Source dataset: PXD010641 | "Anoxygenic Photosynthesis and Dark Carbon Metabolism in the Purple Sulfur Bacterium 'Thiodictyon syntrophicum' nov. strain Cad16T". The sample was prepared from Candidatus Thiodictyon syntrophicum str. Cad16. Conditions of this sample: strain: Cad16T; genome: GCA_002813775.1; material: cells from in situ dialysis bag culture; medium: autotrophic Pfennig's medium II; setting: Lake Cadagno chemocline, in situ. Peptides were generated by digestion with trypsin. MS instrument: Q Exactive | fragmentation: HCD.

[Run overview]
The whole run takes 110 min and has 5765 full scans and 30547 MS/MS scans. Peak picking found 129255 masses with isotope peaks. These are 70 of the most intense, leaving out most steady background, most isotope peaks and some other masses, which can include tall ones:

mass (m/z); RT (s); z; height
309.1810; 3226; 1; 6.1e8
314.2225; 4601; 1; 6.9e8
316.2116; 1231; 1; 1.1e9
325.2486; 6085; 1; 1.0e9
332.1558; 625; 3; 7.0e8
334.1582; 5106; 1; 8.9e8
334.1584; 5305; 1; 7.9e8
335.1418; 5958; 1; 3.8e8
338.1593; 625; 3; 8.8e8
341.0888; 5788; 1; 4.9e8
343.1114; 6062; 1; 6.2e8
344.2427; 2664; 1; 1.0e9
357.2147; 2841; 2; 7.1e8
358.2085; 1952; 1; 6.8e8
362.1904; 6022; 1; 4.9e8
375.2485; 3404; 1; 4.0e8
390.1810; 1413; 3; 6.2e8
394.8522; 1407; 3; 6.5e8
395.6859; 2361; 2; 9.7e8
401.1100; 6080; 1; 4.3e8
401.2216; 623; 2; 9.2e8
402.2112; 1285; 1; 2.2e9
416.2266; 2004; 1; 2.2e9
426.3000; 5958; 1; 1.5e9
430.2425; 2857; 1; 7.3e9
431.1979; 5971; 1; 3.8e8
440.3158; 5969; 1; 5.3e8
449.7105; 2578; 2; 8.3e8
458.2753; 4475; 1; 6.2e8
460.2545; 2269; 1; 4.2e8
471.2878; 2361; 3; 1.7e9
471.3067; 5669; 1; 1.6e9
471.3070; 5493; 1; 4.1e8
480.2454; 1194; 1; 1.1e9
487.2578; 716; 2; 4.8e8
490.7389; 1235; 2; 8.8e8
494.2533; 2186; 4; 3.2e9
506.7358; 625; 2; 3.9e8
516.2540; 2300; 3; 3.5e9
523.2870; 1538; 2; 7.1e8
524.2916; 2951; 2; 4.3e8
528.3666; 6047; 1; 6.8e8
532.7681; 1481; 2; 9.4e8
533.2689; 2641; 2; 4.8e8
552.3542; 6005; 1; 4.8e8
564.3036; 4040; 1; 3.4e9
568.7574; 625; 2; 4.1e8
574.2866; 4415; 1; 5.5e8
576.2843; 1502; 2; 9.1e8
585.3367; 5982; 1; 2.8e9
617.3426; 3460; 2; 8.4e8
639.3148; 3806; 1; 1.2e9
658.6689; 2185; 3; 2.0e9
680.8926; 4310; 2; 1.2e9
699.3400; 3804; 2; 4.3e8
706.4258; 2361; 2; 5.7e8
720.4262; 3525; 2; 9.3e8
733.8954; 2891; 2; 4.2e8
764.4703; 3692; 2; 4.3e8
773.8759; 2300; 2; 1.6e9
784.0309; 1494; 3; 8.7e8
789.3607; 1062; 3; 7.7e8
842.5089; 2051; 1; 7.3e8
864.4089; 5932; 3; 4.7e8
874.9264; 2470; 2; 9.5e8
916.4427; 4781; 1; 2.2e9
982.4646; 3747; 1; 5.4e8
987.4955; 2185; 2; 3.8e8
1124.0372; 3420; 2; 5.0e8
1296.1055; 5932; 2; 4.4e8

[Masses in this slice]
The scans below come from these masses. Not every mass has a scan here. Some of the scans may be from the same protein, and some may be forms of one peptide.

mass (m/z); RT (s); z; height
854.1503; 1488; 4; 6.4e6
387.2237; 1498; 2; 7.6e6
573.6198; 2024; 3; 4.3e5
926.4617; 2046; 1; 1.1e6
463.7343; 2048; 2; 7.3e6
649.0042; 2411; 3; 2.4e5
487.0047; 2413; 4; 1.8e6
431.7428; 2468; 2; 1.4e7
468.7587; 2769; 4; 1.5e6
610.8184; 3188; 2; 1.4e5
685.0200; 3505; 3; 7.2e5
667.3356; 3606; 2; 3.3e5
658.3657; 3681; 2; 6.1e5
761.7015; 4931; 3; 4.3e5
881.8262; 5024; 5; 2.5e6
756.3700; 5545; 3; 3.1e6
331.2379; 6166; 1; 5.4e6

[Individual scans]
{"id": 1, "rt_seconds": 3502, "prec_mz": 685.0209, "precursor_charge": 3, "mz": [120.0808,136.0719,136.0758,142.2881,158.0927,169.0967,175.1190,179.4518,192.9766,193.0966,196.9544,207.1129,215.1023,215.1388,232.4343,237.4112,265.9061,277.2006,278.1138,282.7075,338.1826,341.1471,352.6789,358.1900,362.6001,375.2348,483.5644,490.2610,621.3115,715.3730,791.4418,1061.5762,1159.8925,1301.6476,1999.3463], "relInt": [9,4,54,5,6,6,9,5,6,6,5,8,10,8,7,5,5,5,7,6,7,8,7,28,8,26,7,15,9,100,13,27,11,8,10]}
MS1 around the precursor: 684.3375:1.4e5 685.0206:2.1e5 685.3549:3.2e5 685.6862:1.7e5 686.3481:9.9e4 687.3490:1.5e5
Best candidate: VDLLVHNVGNYNPQDVTR (prob. 90%)
Protein: Short-chain dehydrogenase (THSYN_12480, A0A2K8U7W4, Candidatus Thiodictyon)
Peak identities: 136.0758 (imm Y) | 158.0927 (y1-NH3) | 175.1190 (y1) | 215.1023 (b2) | 278.1138 (int. NY) | 341.1471 (int. PQD) | 358.1900 (y6(2+)) | 375.2348 (y3) | 490.2610 (y4) | 715.3730 (y6) | 791.4418 (b7) | 1061.5762 (b10)

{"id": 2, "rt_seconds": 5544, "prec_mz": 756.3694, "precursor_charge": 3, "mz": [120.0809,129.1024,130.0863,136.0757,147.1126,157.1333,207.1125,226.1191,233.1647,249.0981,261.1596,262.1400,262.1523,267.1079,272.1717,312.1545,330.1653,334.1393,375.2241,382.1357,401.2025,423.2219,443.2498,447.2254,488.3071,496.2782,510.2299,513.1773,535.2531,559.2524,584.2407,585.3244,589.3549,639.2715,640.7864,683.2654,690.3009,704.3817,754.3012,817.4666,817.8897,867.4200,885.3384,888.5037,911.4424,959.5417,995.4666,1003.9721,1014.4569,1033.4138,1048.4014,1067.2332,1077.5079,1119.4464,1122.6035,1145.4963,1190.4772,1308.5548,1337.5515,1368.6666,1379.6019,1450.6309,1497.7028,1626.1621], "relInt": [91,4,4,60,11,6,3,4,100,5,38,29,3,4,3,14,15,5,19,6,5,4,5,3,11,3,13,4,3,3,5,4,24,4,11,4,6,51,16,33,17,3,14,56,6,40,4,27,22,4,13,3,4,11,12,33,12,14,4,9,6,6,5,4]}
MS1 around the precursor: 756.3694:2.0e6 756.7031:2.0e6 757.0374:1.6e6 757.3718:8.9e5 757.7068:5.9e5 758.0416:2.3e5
Best candidate: LFADSVHEDMYAAIDTLIDK (prob. 99%)
Protein: Ribosome hibernation promoting factor (THSYN_02030, A0A2K8U2P1, Candidatus Thiodictyon)
Peak identities: 120.0809 (imm F) | 129.1024 (y1-H2O) | 130.0863 (y1-NH3) | 136.0757 (imm Y) | 147.1126 (y1) | 233.1647 (a2) | 249.0981 (int. HE-H2O) | 261.1596 (b2) | 262.1400 (y2) | 267.1079 (int. HE) | 312.1545 (int. IDT-H2O) | 330.1653 (int. IDT) | 334.1393 (int. FAD) | 375.2241 (y3) | 382.1357 (int. HED) | 401.2025 (int. AIDT) | 443.2498 (int. IDTL) | 447.2254 (b4) | 488.3071 (y4) | 513.1773 (int. HEDM) | 589.3549 (y5) | 690.3009 (b12(2+)) | 704.3817 (y6) | 817.4666 (y7) | 817.8897 (y14(2+)) | 867.4200 (y15(2+)) | 888.5037 (y8) | 959.5417 (y9) | 995.4666 (y18-NH3(2+)) | 1003.9721 (y18(2+)) | 1014.4569 (b9) | 1077.5079 (y19(2+)) | 1122.6035 (y10) | 1145.4963 (b10) | 1308.5548 (b11) | 1368.6666 (y12) | 1379.6019 (b12) | 1450.6309 (b13) | 1497.7028 (y13)

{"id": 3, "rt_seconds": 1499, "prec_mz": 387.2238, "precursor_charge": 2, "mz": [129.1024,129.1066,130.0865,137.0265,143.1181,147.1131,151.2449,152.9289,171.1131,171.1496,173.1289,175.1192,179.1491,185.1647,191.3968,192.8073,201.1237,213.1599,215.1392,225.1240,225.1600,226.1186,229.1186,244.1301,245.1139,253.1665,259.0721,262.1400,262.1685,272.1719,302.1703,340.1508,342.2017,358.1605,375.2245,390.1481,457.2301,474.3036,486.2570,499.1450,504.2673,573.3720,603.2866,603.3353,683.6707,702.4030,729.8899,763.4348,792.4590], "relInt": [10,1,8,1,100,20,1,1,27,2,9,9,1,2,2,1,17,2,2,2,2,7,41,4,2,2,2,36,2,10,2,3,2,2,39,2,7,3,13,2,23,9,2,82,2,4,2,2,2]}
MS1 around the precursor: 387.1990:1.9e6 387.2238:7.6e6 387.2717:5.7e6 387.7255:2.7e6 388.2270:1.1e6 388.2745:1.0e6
Best candidate: AVVELDK (prob. 99%)
Protein: Thioredoxin (THSYN_06650, A0A2K8U5I8, Candidatus Thiodictyon)
Peak identities: 129.1024 (y1-H2O) | 130.0865 (y1-NH3) | 143.1181 (a2) | 147.1131 (y1) | 171.1131 (b2) | 201.1237 (int. VE-CO) | 229.1186 (int. VE) | 244.1301 (y2-H2O) | 245.1139 (y2-NH3) | 262.1400 (y2) | 302.1703 (y5(2+)) | 340.1508 (int. ELD-H2O) | 342.2017 (int. VEL) | 358.1605 (int. ELD) | 375.2245 (y3) | 457.2301 (int. VELD) | 486.2570 (y4-H2O) | 504.2673 (y4) | 603.3353 (y5) | 702.4030 (y6)

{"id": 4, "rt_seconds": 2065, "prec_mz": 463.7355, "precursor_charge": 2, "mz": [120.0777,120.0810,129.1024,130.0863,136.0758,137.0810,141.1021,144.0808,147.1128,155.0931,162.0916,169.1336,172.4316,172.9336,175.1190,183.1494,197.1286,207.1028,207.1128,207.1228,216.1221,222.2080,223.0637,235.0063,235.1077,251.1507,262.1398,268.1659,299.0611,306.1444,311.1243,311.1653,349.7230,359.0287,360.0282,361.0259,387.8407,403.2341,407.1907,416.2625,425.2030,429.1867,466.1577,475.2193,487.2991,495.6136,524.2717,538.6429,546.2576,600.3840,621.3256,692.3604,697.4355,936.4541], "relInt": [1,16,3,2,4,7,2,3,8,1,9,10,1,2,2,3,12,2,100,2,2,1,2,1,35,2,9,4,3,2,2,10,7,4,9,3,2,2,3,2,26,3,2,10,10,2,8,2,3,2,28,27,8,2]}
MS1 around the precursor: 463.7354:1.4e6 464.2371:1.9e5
Best candidate: SFAPVYDK (prob. 99%)
Protein: Thioredoxin (THSYN_06650, A0A2K8U5I8, Candidatus Thiodictyon)
Peak identities: 120.0810 (imm F) | 129.1024 (y1-H2O) | 130.0863 (y1-NH3) | 136.0758 (imm Y) | 147.1128 (y1) | 169.1336 (int. PV-CO) | 197.1286 (int. PV) | 207.1128 (a2) | 235.1077 (b2) | 262.1398 (y2) | 268.1659 (int. APV) | 306.1444 (b3) | 311.1653 (y5(2+)) | 407.1907 (y3-H2O) | 425.2030 (y3) | 475.2193 (int. PVYD) | 524.2717 (y4) | 621.3256 (y5) | 692.3604 (y6)
Apparently also in the isolation window: NDPLALQR, 2+, precursor 463.76. Ions: 175.1190 (y1) | 416.2625 (y3) | 487.2991 (y4) | 600.3840 (y5) | 697.4355 (y6)

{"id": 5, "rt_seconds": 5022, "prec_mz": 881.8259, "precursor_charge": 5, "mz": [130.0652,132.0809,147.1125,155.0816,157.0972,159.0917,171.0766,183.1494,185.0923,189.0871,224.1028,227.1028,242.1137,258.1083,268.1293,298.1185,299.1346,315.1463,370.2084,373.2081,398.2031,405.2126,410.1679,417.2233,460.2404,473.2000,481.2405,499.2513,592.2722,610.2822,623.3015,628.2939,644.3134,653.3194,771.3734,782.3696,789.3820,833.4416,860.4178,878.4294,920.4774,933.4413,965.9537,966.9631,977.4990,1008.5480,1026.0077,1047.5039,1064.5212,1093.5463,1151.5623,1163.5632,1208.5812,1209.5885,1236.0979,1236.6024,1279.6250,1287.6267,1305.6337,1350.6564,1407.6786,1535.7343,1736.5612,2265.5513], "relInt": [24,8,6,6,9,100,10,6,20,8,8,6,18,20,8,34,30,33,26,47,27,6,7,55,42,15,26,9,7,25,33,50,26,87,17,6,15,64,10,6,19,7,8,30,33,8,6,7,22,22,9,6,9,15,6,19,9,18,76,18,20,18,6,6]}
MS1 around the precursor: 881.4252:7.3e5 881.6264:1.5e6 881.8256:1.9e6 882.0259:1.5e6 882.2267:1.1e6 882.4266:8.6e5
Best candidate: no peptide assigned

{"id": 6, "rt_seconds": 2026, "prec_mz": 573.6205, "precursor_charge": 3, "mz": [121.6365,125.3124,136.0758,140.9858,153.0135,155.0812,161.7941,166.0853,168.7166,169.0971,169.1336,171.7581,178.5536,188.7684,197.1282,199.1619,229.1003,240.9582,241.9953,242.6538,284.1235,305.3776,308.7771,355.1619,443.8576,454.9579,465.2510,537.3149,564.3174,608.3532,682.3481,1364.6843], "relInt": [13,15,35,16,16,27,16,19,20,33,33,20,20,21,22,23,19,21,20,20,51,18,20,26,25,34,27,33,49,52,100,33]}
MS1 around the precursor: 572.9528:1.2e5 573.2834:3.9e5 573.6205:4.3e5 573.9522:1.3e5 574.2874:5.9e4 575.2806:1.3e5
Best candidate: APGEPVTDDEVAAYRK with an M+1 precursor (prob. 90%)
Protein: Tubulin-like protein (THSYN_17195, A0A2K8UAS7, Candidatus Thiodictyon)
Peak identities: 136.0758 (imm Y) | 169.0971 (b2) | 284.1235 (int. PGE) | 355.1619 (b4) | 537.3149 (y4) | 608.3532 (y5) | 682.3481 (y12(2+))

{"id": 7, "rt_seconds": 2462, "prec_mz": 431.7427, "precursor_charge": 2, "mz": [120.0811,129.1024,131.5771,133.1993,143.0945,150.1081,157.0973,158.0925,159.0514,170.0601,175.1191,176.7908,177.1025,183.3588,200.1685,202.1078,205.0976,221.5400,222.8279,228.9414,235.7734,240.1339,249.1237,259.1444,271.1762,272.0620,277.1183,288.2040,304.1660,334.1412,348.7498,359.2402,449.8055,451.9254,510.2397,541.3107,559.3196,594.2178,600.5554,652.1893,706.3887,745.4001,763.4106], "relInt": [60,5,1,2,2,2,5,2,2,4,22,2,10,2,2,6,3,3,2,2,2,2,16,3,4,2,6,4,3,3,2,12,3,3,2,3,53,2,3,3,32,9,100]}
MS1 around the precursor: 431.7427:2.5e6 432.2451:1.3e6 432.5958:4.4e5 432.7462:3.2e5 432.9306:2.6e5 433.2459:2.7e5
Best candidate: VGFEAAIR (prob. 99%)
Protein: Thioredoxin (THSYN_06650, A0A2K8U5I8, Candidatus Thiodictyon)
Peak identities: 120.0811 (imm F) | 129.1024 (a2) | 157.0973 (b2) | 158.0925 (y1-NH3) | 175.1191 (y1) | 177.1025 (int. GF-CO) | 205.0976 (int. GF) | 249.1237 (int. FE-CO) | 271.1762 (y2-NH3) | 277.1183 (int. FE) | 288.2040 (y2) | 304.1660 (b3) | 334.1412 (int. GFE) | 359.2402 (y3) | 541.3107 (y5-H2O) | 559.3196 (y5) | 706.3887 (y6) | 745.4001 (y7-H2O) | 763.4106 (y7)

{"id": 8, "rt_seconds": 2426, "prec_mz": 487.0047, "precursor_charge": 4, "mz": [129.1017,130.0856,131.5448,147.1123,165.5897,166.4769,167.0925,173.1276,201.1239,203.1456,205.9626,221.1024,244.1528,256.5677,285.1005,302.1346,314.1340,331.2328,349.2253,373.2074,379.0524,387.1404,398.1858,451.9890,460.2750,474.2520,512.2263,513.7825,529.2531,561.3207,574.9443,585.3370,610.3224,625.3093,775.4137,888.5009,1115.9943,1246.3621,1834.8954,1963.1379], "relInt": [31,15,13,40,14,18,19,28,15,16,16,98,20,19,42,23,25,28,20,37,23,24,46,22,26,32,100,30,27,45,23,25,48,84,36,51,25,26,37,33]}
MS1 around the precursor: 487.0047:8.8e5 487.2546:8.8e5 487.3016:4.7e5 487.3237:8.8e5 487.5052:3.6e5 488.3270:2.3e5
Best candidate: M(+15.99)HINLTGHHIDVTEALK (prob. 99%)
Protein: Ribosome hibernation promoting factor (THSYN_02030, A0A2K8U2P1, Candidatus Thiodictyon)
Peak identities: 129.1017 (y1-H2O) | 130.0856 (y1-NH3) | 147.1123 (y1) | 173.1276 (int. VT-CO) | 201.1239 (int. VT) | 221.1024 (b2-CH4SO) | 285.1005 (b2) | 302.1346 (int. TEA) | 331.2328 (y3) | 398.1858 (b3) | 460.2750 (y4) | 512.2263 (b4) | 529.2531 (b9(2+)) | 561.3207 (y5) | 610.3224 (y11(2+)) | 625.3093 (b5) | 775.4137 (y7) | 888.5009 (y8)

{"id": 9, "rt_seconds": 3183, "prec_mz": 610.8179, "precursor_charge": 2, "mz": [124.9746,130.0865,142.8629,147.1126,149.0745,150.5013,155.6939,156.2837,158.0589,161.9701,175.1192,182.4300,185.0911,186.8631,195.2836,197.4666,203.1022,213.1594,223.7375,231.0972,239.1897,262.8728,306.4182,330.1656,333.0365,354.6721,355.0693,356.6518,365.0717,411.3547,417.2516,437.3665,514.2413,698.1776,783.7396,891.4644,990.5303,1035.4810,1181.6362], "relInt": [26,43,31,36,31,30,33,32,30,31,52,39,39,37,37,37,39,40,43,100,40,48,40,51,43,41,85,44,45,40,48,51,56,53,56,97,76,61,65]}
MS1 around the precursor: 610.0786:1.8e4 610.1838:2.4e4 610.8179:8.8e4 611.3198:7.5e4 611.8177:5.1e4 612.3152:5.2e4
Best candidate: TEVAAAFENIR (prob. 45%)
Protein: Short-chain dehydrogenase (THSYN_12480, A0A2K8U7W4, Candidatus Thiodictyon), if the peptide is right
Peak identities: 175.1192 (y1) | 203.1022 (a2) | 231.0972 (b2) | 330.1656 (b3) | 891.4644 (y8) | 990.5303 (y9)

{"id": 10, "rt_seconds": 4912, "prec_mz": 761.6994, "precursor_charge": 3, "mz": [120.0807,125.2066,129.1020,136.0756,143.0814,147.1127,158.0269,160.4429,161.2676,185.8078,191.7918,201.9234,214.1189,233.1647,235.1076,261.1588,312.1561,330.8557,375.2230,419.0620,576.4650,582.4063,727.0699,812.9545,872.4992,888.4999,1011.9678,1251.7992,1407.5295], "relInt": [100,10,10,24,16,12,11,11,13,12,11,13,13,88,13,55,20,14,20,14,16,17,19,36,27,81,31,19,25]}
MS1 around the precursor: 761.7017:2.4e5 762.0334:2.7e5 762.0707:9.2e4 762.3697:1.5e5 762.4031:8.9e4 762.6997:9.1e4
Against scan 2, this peptide measures about 15.99 Da heavier. Shared peaks include that scan's b2, y1, y3 and y8. Shifted by that mass, divided by the ion's charge: that scan's y18(2+) to 1011.9678.
Best candidate: LFADSVHEDM(+15.99)YAAIDTLIDK (prob. 60%)
Protein: Ribosome hibernation promoting factor (THSYN_02030, A0A2K8U2P1, Candidatus Thiodictyon), if the peptide is right
Peak identities: 120.0807 (imm F) | 129.1020 (y1-H2O) | 136.0756 (imm Y) | 143.0814 (int. AA) | 147.1127 (y1) | 233.1647 (a2) | 235.1076 (int. YA) | 261.1588 (b2) | 375.2230 (y3) | 888.4999 (y8) | 1011.9678 (y18(2+))

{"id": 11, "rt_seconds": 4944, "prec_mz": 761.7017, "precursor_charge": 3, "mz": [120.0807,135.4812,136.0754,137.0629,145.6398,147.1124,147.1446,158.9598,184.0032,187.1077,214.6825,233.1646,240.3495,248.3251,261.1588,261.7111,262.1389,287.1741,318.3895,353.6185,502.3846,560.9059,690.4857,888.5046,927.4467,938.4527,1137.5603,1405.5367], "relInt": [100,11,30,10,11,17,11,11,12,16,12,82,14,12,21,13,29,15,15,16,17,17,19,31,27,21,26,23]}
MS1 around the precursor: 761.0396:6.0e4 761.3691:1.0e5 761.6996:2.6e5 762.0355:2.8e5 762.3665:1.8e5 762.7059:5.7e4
Relative to scan 2, the neutral mass is about 16.00 Da heavier. The peaks in common include scan 2's b2, y1, y2 and y8.
Best candidate: LFADSVHEDM(+15.99)YAAIDTLIDK (prob. 60%)
Protein: Ribosome hibernation promoting factor (THSYN_02030, A0A2K8U2P1, Candidatus Thiodictyon), if the peptide is right
Peak identities: 120.0807 (imm F) | 136.0754 (imm Y) | 147.1124 (y1) | 187.1077 (int. SV) | 233.1646 (a2) | 261.1588 (b2) | 262.1389 (y2) | 888.5046 (y8)

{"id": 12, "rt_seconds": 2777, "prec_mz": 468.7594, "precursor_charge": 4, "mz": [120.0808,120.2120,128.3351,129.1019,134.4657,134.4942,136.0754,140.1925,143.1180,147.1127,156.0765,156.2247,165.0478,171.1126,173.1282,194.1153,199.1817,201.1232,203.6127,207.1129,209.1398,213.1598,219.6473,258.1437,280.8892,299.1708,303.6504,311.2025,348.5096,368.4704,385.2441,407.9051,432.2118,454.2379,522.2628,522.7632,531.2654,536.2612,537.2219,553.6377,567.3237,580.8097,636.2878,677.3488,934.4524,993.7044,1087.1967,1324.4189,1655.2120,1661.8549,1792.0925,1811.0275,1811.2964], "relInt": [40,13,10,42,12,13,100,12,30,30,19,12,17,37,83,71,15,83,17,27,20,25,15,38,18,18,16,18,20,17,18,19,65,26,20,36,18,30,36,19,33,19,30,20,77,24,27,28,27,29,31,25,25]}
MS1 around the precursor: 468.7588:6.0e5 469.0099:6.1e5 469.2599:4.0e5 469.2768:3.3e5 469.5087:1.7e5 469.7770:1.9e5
Best candidate: HFDHVINAHVILTVEK (prob. 90%)
Protein: Ribosome hibernation promoting factor (THSYN_02030, A0A2K8U2P1, Candidatus Thiodictyon)
Peak identities: 120.0808 (imm F) | 129.1019 (y1-H2O) | 147.1127 (y1) | 258.1437 (y2-H2O) | 299.1708 (int. INA) | 432.2118 (b7(2+)) | 536.2612 (b9(2+)) | 537.2219 (b4) | 636.2878 (b5) | 934.4524 (b8)

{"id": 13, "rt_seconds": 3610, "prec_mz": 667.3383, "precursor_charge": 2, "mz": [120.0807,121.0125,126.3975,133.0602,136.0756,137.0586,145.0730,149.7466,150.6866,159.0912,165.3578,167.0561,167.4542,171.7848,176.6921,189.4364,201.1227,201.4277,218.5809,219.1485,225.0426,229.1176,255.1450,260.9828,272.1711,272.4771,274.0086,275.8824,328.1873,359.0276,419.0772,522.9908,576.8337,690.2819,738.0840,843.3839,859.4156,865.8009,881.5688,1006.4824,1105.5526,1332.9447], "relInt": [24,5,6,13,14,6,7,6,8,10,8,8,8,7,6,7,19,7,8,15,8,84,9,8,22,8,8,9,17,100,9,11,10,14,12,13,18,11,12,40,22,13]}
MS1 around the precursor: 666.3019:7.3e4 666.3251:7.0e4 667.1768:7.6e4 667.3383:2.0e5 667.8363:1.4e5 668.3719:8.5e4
Best candidate: VEVFETLDEPR (prob. 90%)
Protein: Tubulin-like protein (THSYN_17195, A0A2K8UAS7, Candidatus Thiodictyon)
Peak identities: 120.0807 (imm F) | 201.1227 (a2) | 229.1176 (b2) | 255.1450 (y2-NH3) | 272.1711 (y2) | 328.1873 (b3) | 859.4156 (y7) | 1006.4824 (y8) | 1105.5526 (y9)

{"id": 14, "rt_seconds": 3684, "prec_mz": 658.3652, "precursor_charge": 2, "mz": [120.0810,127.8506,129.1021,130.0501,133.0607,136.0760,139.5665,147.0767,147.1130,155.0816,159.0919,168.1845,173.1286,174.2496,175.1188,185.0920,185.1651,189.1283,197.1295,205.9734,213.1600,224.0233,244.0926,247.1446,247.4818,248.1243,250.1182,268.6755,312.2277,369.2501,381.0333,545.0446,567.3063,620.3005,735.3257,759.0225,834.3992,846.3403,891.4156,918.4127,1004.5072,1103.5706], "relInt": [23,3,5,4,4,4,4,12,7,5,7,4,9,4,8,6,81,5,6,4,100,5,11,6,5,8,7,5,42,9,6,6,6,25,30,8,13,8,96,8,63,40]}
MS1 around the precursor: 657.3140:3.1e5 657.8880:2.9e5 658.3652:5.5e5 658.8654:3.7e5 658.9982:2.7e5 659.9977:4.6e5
Best candidate: LVVLGVDTESAGR (prob. 99%)
Protein: Tubulin-like protein (THSYN_17195, A0A2K8UAS7, Candidatus Thiodictyon)
Peak identities: 175.1188 (y1) | 185.1651 (a2) | 213.1600 (b2) | 312.2277 (b3) | 369.2501 (int. VVLG) | 620.3005 (y6) | 735.3257 (y7) | 834.3992 (y8) | 891.4156 (y9) | 1004.5072 (y10) | 1103.5706 (y11)

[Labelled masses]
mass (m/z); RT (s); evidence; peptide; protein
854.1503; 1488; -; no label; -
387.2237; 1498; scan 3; AVVELDK; Thioredoxin (A0A2K8U5I8)
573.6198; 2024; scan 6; APGEPVTDDEVAAYRK with an M+1 precursor; Tubulin-like protein (A0A2K8UAS7)
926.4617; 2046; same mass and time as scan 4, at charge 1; SFAPVYDK; Thioredoxin (A0A2K8U5I8)
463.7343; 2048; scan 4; SFAPVYDK; Thioredoxin (A0A2K8U5I8)
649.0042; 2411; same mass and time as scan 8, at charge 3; M(+15.99)HINLTGHHIDVTEALK; Ribosome hibernation promoting factor (A0A2K8U2P1)
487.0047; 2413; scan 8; M(+15.99)HINLTGHHIDVTEALK; Ribosome hibernation promoting factor (A0A2K8U2P1)
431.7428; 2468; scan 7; VGFEAAIR; Thioredoxin (A0A2K8U5I8)
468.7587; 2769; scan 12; HFDHVINAHVILTVEK; Ribosome hibernation promoting factor (A0A2K8U2P1)
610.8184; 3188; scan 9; TEVAAAFENIR (only a guess); Short-chain dehydrogenase (A0A2K8U7W4), if the peptide is right
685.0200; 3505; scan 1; VDLLVHNVGNYNPQDVTR; Short-chain dehydrogenase (A0A2K8U7W4)
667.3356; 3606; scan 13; VEVFETLDEPR; Tubulin-like protein (A0A2K8UAS7)
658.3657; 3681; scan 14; LVVLGVDTESAGR; Tubulin-like protein (A0A2K8UAS7)
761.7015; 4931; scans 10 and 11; LFADSVHEDM(+15.99)YAAIDTLIDK (uncertain); Ribosome hibernation promoting factor (A0A2K8U2P1), if the peptide is right
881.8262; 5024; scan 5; no label; -
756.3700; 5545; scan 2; LFADSVHEDMYAAIDTLIDK; Ribosome hibernation promoting factor (A0A2K8U2P1)
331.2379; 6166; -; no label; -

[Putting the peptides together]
- Scans 2, 8 and 12: 3 peptides of Ribosome hibernation promoting factor (THSYN_02030, A0A2K8U2P1, Candidatus Thiodictyon). These scans cover residues 1-17, 30-45 and 61-80 of its 109 residues. Scans 10 and 11 may belong here too.
- Scans 3, 4 and 7: 3 peptides of Thioredoxin (THSYN_06650, A0A2K8U5I8, Candidatus Thiodictyon). These scans cover residues 2-16 and 35-42 of its 133 residues.
- Scans 6, 13 and 14: 3 peptides of Tubulin-like protein (THSYN_17195, A0A2K8UAS7, Candidatus Thiodictyon). These scans cover residues 687-697, 799-814 and 849-861 of its 1101 residues.